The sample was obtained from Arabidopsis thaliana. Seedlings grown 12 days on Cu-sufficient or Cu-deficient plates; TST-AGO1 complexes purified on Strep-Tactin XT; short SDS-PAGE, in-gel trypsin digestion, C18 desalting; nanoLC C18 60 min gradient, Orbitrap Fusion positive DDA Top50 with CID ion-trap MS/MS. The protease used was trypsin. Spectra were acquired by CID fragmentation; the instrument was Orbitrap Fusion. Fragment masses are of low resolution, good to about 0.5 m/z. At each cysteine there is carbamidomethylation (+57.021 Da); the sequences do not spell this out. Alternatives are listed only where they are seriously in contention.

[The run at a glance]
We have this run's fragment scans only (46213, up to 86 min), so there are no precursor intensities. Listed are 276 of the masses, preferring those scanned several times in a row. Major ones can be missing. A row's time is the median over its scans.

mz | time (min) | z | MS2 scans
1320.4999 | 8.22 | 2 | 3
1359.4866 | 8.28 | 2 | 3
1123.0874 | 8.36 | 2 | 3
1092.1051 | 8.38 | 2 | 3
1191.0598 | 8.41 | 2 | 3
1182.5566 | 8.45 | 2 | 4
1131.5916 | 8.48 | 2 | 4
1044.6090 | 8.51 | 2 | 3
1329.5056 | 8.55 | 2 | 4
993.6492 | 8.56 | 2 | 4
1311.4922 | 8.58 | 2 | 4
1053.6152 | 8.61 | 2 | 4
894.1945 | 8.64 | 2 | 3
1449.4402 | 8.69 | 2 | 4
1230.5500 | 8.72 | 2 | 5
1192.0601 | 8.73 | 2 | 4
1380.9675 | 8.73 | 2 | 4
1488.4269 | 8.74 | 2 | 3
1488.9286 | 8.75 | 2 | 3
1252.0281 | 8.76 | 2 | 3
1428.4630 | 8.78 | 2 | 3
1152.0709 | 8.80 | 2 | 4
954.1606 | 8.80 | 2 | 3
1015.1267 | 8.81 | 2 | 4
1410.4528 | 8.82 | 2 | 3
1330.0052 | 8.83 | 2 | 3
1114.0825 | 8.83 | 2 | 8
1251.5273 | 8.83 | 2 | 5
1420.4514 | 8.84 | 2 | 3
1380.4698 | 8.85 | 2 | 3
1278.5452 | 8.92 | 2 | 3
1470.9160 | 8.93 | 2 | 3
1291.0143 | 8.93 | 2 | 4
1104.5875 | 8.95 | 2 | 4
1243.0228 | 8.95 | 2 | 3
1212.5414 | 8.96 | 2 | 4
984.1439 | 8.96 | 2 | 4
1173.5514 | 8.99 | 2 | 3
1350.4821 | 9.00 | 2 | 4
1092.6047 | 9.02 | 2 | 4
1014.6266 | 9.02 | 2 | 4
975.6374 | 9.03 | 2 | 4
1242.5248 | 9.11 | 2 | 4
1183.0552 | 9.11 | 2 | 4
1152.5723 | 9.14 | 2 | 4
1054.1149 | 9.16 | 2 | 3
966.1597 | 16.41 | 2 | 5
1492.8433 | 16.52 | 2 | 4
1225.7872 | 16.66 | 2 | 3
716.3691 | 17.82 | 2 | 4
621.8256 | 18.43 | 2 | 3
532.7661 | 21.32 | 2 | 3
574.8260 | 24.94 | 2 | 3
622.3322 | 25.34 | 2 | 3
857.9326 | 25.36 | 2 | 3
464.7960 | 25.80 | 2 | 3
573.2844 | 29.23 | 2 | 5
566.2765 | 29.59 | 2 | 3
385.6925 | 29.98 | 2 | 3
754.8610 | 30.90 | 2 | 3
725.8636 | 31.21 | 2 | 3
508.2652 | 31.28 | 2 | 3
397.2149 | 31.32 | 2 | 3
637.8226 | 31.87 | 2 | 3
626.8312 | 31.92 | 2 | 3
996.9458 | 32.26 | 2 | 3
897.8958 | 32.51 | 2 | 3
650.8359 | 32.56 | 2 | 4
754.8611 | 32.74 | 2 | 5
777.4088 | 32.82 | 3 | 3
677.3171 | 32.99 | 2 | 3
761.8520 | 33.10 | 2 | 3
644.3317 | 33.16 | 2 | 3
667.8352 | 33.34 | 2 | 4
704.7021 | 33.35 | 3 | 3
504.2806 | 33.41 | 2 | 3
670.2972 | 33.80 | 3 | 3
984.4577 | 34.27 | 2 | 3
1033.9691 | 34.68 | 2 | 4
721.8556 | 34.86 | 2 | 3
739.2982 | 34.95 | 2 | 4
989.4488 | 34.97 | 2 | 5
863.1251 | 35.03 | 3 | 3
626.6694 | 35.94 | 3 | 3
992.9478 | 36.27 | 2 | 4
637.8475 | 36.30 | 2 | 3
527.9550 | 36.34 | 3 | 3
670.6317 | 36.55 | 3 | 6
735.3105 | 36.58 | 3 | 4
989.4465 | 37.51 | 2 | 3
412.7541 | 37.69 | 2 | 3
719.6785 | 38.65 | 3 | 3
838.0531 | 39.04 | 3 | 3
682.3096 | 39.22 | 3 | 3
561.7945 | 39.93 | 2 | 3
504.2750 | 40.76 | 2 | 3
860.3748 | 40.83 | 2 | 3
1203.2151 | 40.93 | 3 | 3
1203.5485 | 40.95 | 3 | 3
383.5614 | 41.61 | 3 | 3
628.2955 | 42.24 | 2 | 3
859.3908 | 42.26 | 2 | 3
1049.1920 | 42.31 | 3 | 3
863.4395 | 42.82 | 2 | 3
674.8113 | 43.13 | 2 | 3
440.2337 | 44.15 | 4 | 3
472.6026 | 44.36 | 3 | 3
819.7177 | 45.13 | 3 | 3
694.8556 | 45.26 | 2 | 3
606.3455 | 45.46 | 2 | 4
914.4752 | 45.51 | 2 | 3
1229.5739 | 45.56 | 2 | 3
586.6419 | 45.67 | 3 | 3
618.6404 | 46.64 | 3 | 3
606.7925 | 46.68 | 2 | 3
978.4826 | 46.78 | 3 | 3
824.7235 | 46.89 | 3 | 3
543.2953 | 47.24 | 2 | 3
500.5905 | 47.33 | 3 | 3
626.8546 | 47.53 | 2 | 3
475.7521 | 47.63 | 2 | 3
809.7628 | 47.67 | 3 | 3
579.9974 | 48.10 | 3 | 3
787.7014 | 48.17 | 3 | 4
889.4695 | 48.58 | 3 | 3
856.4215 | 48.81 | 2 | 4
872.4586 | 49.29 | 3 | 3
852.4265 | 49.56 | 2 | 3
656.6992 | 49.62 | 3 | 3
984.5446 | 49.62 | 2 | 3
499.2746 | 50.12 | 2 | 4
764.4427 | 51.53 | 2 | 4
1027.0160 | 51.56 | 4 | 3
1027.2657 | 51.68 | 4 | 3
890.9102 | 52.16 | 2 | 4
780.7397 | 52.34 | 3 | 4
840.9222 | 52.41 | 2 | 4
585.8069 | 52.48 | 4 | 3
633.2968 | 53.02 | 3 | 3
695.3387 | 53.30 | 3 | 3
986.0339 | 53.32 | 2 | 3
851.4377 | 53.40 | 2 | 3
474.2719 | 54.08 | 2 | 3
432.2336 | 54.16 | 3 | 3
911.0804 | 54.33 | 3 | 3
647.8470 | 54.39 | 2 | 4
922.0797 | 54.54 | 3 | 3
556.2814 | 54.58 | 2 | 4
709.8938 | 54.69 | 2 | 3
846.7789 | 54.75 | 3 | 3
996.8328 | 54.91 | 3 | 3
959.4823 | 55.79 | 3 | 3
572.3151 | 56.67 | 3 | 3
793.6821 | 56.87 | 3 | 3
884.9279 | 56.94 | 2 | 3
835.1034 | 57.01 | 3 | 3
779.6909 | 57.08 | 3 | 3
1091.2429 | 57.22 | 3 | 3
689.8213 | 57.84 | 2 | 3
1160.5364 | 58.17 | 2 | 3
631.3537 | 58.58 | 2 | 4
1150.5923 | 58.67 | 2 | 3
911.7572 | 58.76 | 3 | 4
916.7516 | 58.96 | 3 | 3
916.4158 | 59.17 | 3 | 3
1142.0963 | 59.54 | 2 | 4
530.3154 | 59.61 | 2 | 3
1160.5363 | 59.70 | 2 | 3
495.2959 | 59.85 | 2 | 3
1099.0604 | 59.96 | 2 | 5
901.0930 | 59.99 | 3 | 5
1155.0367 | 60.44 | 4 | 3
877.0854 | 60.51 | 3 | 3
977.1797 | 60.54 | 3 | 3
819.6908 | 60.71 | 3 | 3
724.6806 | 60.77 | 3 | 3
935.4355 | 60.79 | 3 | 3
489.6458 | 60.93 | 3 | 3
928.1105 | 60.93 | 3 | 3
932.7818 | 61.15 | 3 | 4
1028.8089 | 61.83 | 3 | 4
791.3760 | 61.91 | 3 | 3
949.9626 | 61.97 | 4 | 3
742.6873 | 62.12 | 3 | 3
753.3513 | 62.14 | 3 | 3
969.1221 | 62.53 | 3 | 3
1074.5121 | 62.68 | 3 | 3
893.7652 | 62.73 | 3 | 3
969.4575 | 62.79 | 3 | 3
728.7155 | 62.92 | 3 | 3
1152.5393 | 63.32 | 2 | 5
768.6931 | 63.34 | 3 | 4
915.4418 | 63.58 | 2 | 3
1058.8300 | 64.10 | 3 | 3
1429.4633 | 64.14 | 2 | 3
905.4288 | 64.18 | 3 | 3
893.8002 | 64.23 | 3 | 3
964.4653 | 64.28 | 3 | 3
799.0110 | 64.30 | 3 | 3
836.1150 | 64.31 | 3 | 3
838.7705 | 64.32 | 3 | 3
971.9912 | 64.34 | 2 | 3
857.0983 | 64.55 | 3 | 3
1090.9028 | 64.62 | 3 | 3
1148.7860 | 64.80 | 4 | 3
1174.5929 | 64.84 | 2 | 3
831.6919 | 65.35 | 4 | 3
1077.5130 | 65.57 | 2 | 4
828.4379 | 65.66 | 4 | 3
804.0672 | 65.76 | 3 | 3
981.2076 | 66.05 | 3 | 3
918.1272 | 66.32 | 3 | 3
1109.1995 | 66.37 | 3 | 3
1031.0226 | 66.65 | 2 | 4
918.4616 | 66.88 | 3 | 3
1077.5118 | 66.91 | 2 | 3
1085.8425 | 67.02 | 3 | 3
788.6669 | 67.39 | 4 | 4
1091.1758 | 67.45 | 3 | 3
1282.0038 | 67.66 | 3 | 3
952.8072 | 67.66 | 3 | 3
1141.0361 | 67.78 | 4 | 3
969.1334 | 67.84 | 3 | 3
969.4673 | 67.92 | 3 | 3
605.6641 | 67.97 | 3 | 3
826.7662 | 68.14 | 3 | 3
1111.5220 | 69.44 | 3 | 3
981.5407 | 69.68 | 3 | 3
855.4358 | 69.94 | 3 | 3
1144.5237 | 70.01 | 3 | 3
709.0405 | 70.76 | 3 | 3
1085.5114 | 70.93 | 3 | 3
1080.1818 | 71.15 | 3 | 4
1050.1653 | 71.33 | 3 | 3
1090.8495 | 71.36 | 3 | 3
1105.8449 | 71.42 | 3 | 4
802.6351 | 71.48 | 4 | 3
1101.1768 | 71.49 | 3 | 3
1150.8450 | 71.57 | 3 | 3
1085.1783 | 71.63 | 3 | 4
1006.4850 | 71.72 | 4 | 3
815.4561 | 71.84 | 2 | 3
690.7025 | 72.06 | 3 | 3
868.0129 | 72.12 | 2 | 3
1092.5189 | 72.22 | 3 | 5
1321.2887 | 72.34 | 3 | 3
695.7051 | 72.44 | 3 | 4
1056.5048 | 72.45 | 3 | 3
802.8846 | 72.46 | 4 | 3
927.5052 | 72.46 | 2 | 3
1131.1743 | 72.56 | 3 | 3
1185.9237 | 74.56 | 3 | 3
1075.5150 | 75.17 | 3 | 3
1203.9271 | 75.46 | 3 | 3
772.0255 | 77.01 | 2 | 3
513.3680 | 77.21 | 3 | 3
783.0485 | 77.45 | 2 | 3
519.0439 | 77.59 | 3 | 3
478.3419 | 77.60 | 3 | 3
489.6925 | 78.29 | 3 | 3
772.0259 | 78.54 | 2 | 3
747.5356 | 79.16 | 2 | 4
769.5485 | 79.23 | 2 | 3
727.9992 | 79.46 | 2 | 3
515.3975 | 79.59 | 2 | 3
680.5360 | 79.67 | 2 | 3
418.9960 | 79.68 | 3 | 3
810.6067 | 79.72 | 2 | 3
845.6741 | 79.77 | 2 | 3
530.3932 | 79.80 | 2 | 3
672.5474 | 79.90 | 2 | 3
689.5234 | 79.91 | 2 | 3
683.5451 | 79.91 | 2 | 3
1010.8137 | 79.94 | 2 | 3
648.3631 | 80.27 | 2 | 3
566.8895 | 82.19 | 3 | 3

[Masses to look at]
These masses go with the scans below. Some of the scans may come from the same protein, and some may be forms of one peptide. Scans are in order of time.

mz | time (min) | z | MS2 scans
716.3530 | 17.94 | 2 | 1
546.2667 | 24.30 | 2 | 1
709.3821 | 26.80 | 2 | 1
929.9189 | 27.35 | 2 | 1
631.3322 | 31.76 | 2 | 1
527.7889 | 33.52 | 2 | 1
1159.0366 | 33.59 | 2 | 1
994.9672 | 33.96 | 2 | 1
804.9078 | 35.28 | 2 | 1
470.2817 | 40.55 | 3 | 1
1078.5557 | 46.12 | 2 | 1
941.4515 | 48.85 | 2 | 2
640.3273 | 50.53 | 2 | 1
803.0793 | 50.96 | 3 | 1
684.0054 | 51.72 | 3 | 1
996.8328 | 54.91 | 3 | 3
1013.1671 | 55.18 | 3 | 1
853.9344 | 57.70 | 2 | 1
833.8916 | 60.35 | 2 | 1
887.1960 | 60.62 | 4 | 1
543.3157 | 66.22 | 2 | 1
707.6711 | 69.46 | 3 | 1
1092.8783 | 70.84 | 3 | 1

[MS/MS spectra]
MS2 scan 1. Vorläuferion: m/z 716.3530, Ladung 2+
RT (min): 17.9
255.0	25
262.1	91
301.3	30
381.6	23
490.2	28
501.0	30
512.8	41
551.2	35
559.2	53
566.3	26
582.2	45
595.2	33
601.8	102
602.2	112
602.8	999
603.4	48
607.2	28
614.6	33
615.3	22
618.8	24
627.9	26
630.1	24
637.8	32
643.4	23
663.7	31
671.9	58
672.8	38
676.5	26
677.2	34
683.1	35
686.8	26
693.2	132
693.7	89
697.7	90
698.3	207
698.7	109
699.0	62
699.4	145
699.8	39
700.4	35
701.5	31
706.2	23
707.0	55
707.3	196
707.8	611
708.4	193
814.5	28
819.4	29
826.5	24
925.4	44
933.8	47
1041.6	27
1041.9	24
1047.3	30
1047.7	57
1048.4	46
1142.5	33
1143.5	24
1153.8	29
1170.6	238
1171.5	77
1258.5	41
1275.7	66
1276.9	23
Assignments: y2 +SR = 262.1, y4 +VE = 490.2, y7 +SNQ = 819.4, y9 +NN = 1047.7, y11 +VE = 1275.7, b7 = 814.5, b9 +QV = 1041.6, b10 +E = 1170.6, b10-NH3 = 1153.8, parent-H2O++ = 707.8, b10 isotope = 1171.5, y11 isotope = 1276.9
Ranking: {"RVENNSNQVESR": "high, 99%"}

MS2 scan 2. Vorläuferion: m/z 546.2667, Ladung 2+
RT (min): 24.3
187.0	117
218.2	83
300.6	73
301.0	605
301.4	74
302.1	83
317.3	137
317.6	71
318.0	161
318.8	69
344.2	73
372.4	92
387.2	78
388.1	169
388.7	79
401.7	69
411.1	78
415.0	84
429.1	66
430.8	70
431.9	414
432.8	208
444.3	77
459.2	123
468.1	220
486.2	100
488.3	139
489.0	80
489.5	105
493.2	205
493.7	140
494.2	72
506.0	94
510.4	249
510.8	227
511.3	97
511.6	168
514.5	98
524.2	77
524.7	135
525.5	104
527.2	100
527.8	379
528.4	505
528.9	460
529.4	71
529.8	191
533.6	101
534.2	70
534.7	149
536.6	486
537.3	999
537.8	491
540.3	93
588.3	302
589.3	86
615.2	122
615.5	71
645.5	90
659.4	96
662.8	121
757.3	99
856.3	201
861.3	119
Assignments: y2 +AK = 218.2, y3 +V = 317.3, y4 +A = 388.1, y5 +A = 459.2, y6 +E = 588.3, y7 +A = 659.4, y9 +DS = 861.3, b4-H2O = 415.0, b5-H2O = 486.2, b6-H2O = 615.2, b8-H2O = 757.3, b9-H2O = 856.3, a3 = 318.0, parent-H2O++ = 537.3, y6 isotope = 589.3
Ranking: {"ETDSAEAAVAK": "high, 99%"}

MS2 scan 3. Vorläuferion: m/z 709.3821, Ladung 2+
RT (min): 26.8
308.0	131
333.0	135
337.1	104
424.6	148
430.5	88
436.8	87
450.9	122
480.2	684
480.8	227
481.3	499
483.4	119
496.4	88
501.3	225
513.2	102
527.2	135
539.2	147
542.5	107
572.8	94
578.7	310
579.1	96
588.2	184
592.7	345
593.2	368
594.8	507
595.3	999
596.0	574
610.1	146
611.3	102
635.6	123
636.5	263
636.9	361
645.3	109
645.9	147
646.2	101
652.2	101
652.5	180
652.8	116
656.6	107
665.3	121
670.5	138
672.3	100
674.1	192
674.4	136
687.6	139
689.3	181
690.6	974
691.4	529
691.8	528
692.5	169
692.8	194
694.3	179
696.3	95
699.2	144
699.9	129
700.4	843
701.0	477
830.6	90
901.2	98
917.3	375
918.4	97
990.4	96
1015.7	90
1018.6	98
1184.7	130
Assignments: y3 +VSK = 333.0, y5 +PA = 501.3, y6 +S = 588.2, b9 = 917.3, b12 +PAV = 1184.7, b12++ = 592.7, b5 or y5-H2O = 483.4, parent-H2O++ = 700.4, b9 isotope = 918.4
Ranking: {"RDGPGPLHSPAVSK": "fairly high, 95%"}

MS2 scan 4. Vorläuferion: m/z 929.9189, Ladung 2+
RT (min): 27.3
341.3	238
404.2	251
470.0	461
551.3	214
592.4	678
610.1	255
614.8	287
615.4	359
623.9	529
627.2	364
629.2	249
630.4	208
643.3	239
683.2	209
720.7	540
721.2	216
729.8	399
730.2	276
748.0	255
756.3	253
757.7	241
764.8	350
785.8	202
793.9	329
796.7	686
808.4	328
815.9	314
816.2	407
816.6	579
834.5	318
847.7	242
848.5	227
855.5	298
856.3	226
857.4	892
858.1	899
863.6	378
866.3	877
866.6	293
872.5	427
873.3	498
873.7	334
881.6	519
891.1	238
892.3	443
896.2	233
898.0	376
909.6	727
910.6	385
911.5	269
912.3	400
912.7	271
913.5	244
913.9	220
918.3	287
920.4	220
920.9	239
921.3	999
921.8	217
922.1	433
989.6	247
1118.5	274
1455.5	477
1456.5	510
Assignments: y3 +KEK = 404.2, y7 = 918.3, y8 +A = 989.6, y9 +E = 1118.5, y10++ +Q = 623.9, y12++ +PD = 729.8, b13 = 1455.5, y10-H2O++ = 614.8, parent-H2O++ = 921.3, b13 isotope = 1456.5
Ranking: {"[Gln->pyro-Glu]-QMSAPDQEAERNDKEK": "fairly high, 90%"}

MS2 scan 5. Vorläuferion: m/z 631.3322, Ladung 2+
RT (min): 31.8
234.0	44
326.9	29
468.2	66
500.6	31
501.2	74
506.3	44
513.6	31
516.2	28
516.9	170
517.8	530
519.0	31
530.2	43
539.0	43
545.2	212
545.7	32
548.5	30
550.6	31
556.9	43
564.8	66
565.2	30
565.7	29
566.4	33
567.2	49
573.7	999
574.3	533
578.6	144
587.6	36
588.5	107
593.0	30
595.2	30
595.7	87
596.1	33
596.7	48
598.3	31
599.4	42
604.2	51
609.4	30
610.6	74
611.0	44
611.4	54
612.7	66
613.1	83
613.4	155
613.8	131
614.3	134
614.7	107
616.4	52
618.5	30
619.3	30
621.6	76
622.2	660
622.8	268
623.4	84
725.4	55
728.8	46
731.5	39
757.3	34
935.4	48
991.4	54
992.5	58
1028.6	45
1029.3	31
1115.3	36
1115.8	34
Relative to scan 3, the neutral mass is about 156.10 Da lighter. The peaks in common include scan 3's y5 and y6. Moved by the same mass: scan 3's b12 to 1028.6 (b11 here).
Assignments: y2 +SK = 234.0, y5 +PAV = 501.2, y6 +S = 588.5, y7 +H = 725.4, y9 +PL = 935.4, y10 +G = 992.5, y11++ +P = 545.2, y12++ +G = 573.7, b11 = 1028.6, parent-H2O++ = 622.2
Ranking: {"DGPGPLHSPAVSK": "high, 99%"}

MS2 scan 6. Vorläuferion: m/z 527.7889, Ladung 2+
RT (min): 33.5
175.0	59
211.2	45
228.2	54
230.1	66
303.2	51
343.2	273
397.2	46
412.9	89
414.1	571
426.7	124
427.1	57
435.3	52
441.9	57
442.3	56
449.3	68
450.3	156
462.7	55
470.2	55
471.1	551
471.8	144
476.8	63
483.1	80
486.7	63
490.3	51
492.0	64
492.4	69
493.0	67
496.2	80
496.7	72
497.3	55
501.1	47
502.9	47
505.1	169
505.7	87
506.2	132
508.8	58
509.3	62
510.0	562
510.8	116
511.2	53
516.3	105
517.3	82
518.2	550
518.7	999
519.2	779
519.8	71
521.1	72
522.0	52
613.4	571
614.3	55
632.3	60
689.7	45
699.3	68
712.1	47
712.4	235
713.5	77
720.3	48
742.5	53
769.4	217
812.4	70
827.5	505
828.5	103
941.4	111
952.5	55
Assignments: y1 +R = 175.0, y2 +K = 303.2, y3 +F = 450.3, y4 +Y = 613.4, y5 +V = 712.4, y6 +D = 827.5, y6++ = 414.1, y7 +N = 941.4, y7++ = 471.1, b2 +IN = 228.2, b3 +D = 343.2, b4 +V = 442.3, b2-NH3 = 211.2, parent-H2O++ = 518.7, y4 isotope = 614.3, y5 isotope = 713.5, y6 isotope = 828.5
Ranking: {"INDVYFKR": "high, 99%"}

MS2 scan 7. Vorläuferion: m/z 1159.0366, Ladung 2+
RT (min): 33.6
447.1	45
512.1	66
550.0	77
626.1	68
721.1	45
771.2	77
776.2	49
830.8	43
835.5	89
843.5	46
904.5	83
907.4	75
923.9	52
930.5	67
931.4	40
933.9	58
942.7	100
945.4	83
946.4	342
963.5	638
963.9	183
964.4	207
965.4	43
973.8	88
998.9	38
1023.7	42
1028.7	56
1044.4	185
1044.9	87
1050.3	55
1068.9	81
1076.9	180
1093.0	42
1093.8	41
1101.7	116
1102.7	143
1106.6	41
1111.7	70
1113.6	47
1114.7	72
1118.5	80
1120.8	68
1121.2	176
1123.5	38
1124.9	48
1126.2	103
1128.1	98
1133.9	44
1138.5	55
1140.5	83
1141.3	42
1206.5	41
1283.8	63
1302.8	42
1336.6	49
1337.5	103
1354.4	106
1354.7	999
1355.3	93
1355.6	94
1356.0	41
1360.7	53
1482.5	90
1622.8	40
Assignments: y7 = 835.5, y8 +Q = 963.5, y10 +QD = 1206.5, b9 = 1111.7, b11 +QD = 1354.7, b12 +Q = 1482.5, y8-H2O = 945.4, y13-NH3 = 1622.8, b11-H2O = 1336.6, b11-NH3 = 1337.5
Ranking: {"YVEASQYNRQDQPNSQFSR": "fairly high, 90%"}

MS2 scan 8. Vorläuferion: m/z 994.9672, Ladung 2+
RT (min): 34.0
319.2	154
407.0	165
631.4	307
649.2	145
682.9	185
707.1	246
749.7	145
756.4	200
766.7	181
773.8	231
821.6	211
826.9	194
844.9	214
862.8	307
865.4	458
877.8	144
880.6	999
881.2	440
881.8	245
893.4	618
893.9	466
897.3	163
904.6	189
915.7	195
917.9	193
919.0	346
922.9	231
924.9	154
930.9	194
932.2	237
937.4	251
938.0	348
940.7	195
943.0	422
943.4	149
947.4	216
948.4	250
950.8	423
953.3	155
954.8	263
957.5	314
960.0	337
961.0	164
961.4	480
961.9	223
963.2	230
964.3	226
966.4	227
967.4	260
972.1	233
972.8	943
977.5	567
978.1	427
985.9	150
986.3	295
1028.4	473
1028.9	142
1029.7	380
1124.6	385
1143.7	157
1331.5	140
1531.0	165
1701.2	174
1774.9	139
Assignments: y3 +DGK = 319.2, y8 = 865.4, y9 +Y = 1028.4, y10 +D = 1143.7, b9 = 961.4, b10 +Y = 1124.6, b16++ = 893.4, b9-H2O = 943.4, parent-H2O++ = 985.9
Ranking: {"TGGLMKEEDYPYTGKDGK": "fairly high, 90%"}

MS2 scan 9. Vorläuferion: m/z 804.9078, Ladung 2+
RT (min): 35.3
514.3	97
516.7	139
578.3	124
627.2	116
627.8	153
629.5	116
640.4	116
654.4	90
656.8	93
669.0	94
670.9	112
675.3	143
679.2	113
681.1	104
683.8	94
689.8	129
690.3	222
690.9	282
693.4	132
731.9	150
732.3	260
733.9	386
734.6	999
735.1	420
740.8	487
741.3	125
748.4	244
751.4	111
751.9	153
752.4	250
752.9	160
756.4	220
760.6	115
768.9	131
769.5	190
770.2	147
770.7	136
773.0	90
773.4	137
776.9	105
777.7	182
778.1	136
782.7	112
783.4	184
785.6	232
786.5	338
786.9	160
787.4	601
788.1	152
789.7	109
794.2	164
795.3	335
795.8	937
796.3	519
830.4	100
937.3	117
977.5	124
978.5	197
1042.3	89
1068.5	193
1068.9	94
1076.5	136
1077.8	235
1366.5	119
Assignments: y4 = 578.3, y5 +D = 693.4, y7 +ED = 937.3, y8 +M = 1068.5, y11 +IGK = 1366.5, y12++ +I = 740.8, b6-H2O = 654.4, b7-H2O = 783.4, parent-H2O++ = 795.8
Ranking: {"EIIGKMEDDRFQK": "high, 99%"}

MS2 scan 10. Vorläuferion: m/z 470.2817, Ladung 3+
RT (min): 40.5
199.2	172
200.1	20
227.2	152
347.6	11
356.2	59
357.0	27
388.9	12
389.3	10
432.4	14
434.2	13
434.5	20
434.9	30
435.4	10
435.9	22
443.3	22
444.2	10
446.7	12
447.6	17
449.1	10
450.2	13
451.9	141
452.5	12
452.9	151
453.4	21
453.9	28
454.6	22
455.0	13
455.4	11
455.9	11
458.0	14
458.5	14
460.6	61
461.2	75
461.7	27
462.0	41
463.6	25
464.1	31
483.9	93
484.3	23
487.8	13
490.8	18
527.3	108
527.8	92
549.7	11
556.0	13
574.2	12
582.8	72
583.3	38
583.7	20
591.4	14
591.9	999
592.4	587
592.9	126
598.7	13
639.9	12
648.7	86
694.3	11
Assignments: nothing assigned
Ranking: none found

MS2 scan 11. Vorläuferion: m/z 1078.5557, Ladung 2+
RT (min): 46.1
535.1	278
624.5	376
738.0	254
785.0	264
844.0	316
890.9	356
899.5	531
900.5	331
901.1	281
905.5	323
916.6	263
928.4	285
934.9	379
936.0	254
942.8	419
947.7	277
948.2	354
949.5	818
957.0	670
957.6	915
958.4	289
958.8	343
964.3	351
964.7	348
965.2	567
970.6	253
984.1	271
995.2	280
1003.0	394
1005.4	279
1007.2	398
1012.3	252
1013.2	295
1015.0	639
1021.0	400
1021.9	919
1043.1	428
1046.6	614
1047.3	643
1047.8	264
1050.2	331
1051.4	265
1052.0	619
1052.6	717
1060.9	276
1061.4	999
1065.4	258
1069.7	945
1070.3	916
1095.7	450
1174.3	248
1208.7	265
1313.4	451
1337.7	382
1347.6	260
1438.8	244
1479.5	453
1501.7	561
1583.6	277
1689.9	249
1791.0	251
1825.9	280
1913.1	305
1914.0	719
Assignments: y5 = 624.5, y9 = 1095.7, y10 +I = 1208.7, y11 +E = 1337.7, y14++ +SVY = 844.0, y16++ +EL = 965.2, b9 = 1061.4, b15 = 1825.9, b16 +S = 1913.1, b16++ = 957.0, parent-H2O++ = 1069.7
Ranking: {"VQELSVYEINELDRHSPK": "high, 99%"}

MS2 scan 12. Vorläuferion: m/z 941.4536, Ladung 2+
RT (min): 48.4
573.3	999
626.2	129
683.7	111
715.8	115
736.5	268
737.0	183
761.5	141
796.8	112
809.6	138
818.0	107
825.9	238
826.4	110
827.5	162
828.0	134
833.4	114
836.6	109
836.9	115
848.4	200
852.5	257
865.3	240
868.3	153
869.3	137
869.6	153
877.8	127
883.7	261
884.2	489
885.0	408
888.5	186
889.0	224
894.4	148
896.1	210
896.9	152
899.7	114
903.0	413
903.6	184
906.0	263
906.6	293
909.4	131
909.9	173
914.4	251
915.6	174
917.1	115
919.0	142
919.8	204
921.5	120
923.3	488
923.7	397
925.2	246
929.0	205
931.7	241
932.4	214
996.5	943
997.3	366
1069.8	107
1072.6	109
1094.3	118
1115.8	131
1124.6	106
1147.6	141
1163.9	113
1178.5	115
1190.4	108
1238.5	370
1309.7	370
Assignments: y5 = 573.3, y6 +Y = 736.5, y8 +PY = 996.5, y9 +Q = 1124.6, y10 +N = 1238.5, b11 = 1309.7, b6-H2O = 626.2, parent-H2O++ = 932.4, y8 isotope = 997.3
Ranking: {"ESLSNLNQPYYPTEAR": "fairly high, 90%"}

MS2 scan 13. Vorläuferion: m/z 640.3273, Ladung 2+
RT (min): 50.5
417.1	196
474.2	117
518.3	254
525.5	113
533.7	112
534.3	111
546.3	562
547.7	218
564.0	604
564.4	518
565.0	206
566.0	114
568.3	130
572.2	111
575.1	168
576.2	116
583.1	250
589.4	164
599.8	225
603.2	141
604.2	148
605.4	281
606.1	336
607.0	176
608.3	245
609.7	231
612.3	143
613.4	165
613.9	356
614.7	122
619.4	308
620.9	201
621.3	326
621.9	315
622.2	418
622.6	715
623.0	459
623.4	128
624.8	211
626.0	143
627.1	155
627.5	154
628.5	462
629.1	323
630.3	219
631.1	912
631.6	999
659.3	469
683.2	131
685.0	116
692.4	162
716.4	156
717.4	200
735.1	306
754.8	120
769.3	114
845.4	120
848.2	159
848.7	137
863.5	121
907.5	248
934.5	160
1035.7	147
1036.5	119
Assignments: y4 = 417.1, y5 +E = 546.3, y6 +L = 659.3, y8 +TF = 907.5, y9 +Q = 1035.7, b4 = 474.2, b5 +F = 621.3, b7 +LE = 863.5, b8 +A = 934.5, b5-NH3 = 604.2, b6-H2O = 716.4, b6-NH3 = 717.4, b7-H2O = 845.4, parent-H2O++ = 631.6, y9 isotope = 1036.5
Ranking: {"MLQTFLEANGR": "high, 99%"}

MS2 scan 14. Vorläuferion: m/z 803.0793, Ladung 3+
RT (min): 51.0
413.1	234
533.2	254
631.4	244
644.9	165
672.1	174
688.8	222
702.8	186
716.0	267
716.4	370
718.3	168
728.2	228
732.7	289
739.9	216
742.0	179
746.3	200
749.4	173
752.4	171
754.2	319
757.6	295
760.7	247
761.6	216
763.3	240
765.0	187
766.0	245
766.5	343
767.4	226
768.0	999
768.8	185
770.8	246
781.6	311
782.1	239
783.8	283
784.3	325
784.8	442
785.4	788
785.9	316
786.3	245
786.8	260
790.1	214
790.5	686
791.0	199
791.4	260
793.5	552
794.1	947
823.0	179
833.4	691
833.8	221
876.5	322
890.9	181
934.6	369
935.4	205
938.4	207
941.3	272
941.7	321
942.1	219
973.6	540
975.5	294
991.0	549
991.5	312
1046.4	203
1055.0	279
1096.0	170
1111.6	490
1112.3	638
Assignments: y5 = 533.2, y7 +DD = 763.3, y8 +I = 876.5, y15++ = 833.4, y16++ +D = 890.9, y17++ +S = 934.6, y18++ +L = 991.0, y19++ +Q = 1055.0, y20++ +L = 1111.6, y21+++ +K = 784.3, b14++ = 766.5, b15++ +I = 823.0, b20+++ = 716.4, y7-NH3 = 746.3, b14-H2O++ = 757.6
Ranking: {"GKLQLSDNRDGFSLIDDTAVSR": "fairly high, 90%"}

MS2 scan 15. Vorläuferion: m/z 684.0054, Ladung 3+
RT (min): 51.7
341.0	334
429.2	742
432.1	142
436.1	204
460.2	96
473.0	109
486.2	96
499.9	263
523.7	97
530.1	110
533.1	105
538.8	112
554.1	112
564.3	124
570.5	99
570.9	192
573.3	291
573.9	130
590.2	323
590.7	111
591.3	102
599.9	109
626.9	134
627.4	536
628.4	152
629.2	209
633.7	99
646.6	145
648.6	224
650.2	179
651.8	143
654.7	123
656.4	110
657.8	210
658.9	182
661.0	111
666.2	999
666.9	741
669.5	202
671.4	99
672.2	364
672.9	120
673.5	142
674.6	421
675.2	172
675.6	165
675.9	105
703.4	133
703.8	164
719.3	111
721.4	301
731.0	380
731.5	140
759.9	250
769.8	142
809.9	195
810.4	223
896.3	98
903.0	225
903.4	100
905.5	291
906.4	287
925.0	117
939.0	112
Assignments: y3 +WAR = 432.1, y4 +T = 533.1, y5 +G = 590.2, y6 +E = 719.3, y8 +GE = 905.5, b9++ = 499.9, b12++ +FGE = 666.2, b13++ +E = 731.0, b15++ +GT = 809.9, b10++ or y5-NH3 = 573.3, b16++ or y16-H2O++ = 903.0
Ranking: {"VQRETAAELFGEEGTWAR": "fairly high, 90%"}

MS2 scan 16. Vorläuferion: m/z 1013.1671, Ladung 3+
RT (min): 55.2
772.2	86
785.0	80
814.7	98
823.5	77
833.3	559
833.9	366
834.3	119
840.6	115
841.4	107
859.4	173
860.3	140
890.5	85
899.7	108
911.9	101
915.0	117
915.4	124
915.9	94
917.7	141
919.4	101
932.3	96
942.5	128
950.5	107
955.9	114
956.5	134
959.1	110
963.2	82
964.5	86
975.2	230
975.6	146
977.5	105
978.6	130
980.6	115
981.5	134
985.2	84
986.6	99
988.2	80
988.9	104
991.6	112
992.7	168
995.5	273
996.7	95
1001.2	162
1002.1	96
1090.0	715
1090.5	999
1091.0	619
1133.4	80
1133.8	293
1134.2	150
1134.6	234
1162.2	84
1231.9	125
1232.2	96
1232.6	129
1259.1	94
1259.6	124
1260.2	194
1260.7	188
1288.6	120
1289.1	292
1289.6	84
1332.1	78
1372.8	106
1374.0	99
Assignments: y17++ = 785.0, y18++ +P = 833.3, y19++ +Y = 915.0, y20++ +V = 964.5, y23++ +PGP = 1090.5, y24++ +S = 1133.8, y26++ +PV = 1231.9, y27++ +G = 1260.2, y28++ +G = 1288.6, y29++ +S = 1332.1, b10 = 859.4, b11 +P = 956.5, b26++ = 1162.2, b15 or b31-H2O++ = 1372.8
Ranking: {"GMVSSGGPVSPGPVYPGGRPGAGGLMPGMPGTR": "fairly high, 90%"}

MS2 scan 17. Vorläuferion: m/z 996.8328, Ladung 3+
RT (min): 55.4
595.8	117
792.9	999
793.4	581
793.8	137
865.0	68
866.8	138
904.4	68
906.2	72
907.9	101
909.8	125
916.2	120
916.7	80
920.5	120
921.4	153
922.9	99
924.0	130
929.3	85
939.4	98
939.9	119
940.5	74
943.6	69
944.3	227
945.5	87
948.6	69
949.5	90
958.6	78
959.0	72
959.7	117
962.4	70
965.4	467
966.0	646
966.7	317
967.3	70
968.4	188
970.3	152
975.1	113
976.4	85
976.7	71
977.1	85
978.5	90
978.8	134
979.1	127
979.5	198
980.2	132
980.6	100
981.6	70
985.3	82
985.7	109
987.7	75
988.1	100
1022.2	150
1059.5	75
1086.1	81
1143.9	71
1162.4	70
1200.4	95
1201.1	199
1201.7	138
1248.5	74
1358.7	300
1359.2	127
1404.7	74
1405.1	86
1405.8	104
Assignments: y6 = 793.4, y7 +K = 921.4, y10++ +PGD = 595.8, y14++ = 792.9, y15++ +F = 866.8, y17++ +PT = 966.0, y18++ +L = 1022.2, y19++ +Q = 1086.1, y20++ +D = 1143.9, y21++ +N = 1201.1, b9 = 1059.5, b12 +PTF = 1404.7, b17++ = 948.6, b18++ +G = 977.1, b8-NH3 = 929.3
Ranking: {"LCSDINDQLPTFPPAEPGDKEITFKR": "fairly high, 90%"}

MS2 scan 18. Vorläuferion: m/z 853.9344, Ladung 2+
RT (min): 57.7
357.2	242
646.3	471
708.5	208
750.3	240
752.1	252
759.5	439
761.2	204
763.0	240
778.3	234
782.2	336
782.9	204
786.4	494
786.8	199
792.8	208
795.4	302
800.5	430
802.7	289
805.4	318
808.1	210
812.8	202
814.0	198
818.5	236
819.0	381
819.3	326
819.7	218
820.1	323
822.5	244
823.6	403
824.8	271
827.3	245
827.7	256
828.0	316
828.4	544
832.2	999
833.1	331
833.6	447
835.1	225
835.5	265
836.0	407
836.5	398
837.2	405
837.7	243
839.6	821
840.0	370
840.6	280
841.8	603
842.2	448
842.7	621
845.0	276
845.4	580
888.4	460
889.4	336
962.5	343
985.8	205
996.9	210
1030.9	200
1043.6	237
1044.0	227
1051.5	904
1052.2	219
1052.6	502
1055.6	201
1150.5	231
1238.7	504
Against scan 11, the neutral mass is about 449.24 Da lighter. Shifted by that mass: that scan's y9 to 646.3 (y5 here), y10 to 759.5 (y6 here), y11 to 888.4 (y7 here).
Assignments: y5 = 646.3, y6 +I = 759.5, y7 +E = 888.4, y8 +Y = 1051.5, y9 +V = 1150.5, b3 +VQE = 357.2, b7 = 819.3, b9-H2O = 1043.6, parent-H2O++ = 845.0, y7 isotope = 889.4
Ranking: {"VQELSVYEINELDR": "fairly high, 90%"}

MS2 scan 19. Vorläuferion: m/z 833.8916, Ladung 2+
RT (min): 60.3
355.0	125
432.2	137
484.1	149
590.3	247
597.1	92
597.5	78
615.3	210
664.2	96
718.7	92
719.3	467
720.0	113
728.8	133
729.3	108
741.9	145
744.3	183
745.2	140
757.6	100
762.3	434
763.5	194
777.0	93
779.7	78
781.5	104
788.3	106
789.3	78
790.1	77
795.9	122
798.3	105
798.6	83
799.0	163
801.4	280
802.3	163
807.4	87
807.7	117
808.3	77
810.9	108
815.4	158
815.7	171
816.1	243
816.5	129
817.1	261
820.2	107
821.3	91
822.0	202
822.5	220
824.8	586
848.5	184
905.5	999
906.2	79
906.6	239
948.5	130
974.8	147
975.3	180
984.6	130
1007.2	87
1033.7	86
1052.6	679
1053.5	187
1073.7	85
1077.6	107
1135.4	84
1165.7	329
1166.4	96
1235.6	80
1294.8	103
Relative to scan 15, this peptide measures about 383.23 Da lighter. The peaks in common include scan 15's y3, y5, y6 and y8.
Assignments: y3 +WAR = 432.2, y5 +GT = 590.3, y6 +E = 719.3, y7 +E = 848.5, y8 +G = 905.5, y9 +F = 1052.6, y10 +L = 1165.7, y11 +E = 1294.8, b6 = 615.3, b7 +F = 762.3, b9 +GE = 948.5, b10 +E = 1077.6, b12 +GT = 1235.6, b5-H2O = 484.1, b6-H2O = 597.5, b7-H2O = 744.3, b8-H2O = 801.4, parent-H2O++ = 824.8, b8-H2O isotope = 802.3, y9 isotope = 1053.5
Ranking: {"ETAAELFGEEGTWAR": "high, 99%"}

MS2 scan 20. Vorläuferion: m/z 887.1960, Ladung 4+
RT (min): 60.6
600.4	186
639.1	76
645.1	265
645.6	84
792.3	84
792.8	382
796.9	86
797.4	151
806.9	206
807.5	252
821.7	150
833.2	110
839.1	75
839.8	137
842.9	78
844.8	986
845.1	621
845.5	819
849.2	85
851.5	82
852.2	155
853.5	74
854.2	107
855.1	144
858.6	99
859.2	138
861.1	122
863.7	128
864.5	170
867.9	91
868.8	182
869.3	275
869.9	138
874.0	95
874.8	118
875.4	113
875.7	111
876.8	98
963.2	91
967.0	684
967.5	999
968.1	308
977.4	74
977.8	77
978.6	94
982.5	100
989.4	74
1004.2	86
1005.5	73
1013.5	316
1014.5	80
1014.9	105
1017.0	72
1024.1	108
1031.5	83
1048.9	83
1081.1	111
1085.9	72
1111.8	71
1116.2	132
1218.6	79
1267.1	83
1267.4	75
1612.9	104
Assignments: y7 = 845.5, y15++ = 797.4, y19++ = 967.5, y20++ +I = 1024.1, y21++ +N = 1081.1, y23++ +QF = 1218.6, y24++ +P = 1267.1, y29+++ = 982.5, y33+++ = 1116.2, b11 = 1013.5, b16 = 1612.9, b21++ = 1005.5, b11 isotope = 1014.5
Ranking: {"LSLSSLGGNAIPQFNIPN[Deamidated]GAGTVAGEHPYGEHPSR": "fairly high, 85%"}

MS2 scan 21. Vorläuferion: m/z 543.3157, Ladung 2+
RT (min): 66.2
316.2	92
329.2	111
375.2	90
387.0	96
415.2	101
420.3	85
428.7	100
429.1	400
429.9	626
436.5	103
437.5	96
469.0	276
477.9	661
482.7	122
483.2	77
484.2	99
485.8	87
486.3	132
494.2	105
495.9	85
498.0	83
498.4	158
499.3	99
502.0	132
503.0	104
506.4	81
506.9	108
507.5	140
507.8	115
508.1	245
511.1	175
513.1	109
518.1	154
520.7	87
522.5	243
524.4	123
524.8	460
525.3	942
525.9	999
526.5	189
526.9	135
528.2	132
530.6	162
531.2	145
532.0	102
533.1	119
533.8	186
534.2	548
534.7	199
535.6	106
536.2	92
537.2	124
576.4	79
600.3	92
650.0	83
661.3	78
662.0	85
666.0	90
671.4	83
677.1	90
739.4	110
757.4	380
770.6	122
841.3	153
Assignments: y3 +ALL = 316.2, y4 +V = 415.2, y5 +A = 486.3, y8 +PSS = 757.4, b3 +SLQ = 329.2, b5 +PS = 513.1, b6 +S = 600.3, b7 +A = 671.4, b9 +VA = 841.3, parent-H2O++ = 534.2
Ranking: {"SLQPSSAVALL": "fairly high, 90%"}

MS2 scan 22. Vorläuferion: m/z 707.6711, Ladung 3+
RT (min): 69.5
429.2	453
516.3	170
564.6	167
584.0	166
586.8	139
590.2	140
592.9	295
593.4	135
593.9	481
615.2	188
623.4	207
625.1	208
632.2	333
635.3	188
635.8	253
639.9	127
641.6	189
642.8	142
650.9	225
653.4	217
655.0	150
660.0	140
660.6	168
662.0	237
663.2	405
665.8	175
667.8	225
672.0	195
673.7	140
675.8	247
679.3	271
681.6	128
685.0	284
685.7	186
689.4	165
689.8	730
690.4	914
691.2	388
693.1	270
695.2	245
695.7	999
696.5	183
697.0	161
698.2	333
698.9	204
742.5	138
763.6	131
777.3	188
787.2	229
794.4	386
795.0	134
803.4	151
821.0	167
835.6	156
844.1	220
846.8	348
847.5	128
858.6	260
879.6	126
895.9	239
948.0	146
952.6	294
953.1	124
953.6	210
Assignments: y4 = 429.2, y5 +S = 516.3, y6 +V = 615.2, y8 +AT = 787.2, b12++ = 632.2, b13++ +A = 667.8, b16++ +ATV = 803.4, b17++ +S = 846.8, b16-H2O++ = 794.4
Ranking: {"NICGVDSMVSTVAATVSTTAH": "fairly high, 90%"}

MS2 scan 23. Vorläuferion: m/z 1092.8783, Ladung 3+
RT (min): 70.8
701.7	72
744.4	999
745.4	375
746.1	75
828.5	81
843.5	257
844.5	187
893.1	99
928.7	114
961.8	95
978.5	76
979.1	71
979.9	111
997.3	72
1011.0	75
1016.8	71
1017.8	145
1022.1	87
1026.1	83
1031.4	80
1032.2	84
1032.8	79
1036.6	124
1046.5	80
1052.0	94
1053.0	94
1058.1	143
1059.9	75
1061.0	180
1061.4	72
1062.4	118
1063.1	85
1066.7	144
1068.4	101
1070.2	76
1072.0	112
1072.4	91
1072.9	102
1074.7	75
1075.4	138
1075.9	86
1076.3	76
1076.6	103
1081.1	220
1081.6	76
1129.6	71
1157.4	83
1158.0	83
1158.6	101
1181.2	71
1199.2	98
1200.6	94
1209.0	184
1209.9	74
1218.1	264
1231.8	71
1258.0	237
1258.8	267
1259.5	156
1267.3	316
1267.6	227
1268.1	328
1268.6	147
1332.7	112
Assignments: y7 = 744.4, y8 +V = 843.5, y17++ = 893.1, y18++ +A = 928.7, y20++ +TW = 1072.0, b18++ = 961.8, b19++ +V = 1011.0, b24++ = 1267.3, y24++ or b24-H2O++ = 1258.0, y7 isotope = 745.4
Ranking: {"ETAAELFGEEGTWARGESVVSNLVPVQSASR": "fairly high, 90%"}

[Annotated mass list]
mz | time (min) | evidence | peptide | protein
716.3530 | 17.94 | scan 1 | RVENNSNQVESR | ML5
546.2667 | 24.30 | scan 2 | ETDSAEAAVAK | SEC16B
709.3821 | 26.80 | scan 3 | RDGPGPLHSPAVSK | EIF(ISO)4G1
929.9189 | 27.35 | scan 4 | [Gln->pyro-Glu]-QMSAPDQEAERNDKEK | EIF(ISO)4G1
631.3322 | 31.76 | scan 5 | DGPGPLHSPAVSK | EIF(ISO)4G1
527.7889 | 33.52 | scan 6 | INDVYFKR | EIF(ISO)4G1
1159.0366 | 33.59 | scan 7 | YVEASQYNRQDQPNSQFSR | EIF(ISO)4G1
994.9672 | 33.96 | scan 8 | TGGLMKEEDYPYTGKDGK | RD19A
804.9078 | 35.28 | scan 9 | EIIGKMEDDRFQK | EIF(ISO)4G1
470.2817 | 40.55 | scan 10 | unassigned | -
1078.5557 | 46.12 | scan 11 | VQELSVYEINELDRHSPK | AOC2
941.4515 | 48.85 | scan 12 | ESLSNLNQPYYPTEAR | Protein BONZAI 1 (A0A5S9YGD6)
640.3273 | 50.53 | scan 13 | MLQTFLEANGR | CHLH
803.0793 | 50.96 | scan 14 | GKLQLSDNRDGFSLIDDTAVSR | ML5
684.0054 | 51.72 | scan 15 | VQRETAAELFGEEGTWAR | EIF(ISO)4G1
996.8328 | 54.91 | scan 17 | LCSDINDQLPTFPPAEPGDKEITFKR | EIF(ISO)4G1
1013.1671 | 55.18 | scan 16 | GMVSSGGPVSPGPVYPGGRPGAGGLMPGMPGTR | EIF(ISO)4G1
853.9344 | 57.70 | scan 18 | VQELSVYEINELDR | AOC2
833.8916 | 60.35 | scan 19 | ETAAELFGEEGTWAR | EIF(ISO)4G1
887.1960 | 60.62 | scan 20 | LSLSSLGGNAIPQFNIPN[Deamidated]GAGTVAGEHPYGEHPSR | ML5
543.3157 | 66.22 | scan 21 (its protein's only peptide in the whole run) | SLQPSSAVALL | At4g08330 (rests on one peptide)
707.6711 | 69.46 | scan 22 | NICGVDSMVSTVAATVSTTAH | RD19A
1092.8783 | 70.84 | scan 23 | ETAAELFGEEGTWARGESVVSNLVPVQSASR | EIF(ISO)4G1

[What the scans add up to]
- Scans 1, 14 and 20: 3 peptides of Protein MEI2-like 5 (ML5, Q8VWF5). These scans cover residues 41-62, 134-168 and 624-635 of its 800 residues.
- Scans 3, 4, 5, 6, 7, 9, 15, 16, 17, 19 and 23: 11 peptides of Eukaryotic translation initiation factor isoform 4G-1 (EIF(ISO)4G1, Q93ZT6). These scans cover residues 93-126, 162-180, 273-298, 320-335, 406-413, 478-510, 534-547 and 735-747 of its 780 residues.
- Scans 8 and 22: 2 peptides of Cysteine protease RD19A (RD19A, P43296). These scans cover residues 221-238 and 348-368 of its 368 residues.
- Scans 11 and 18: 2 peptides of Allene oxide cyclase 2, chloroplastic (AOC2, Q9LS02). These scans cover residues 81-98 of its 253 residues.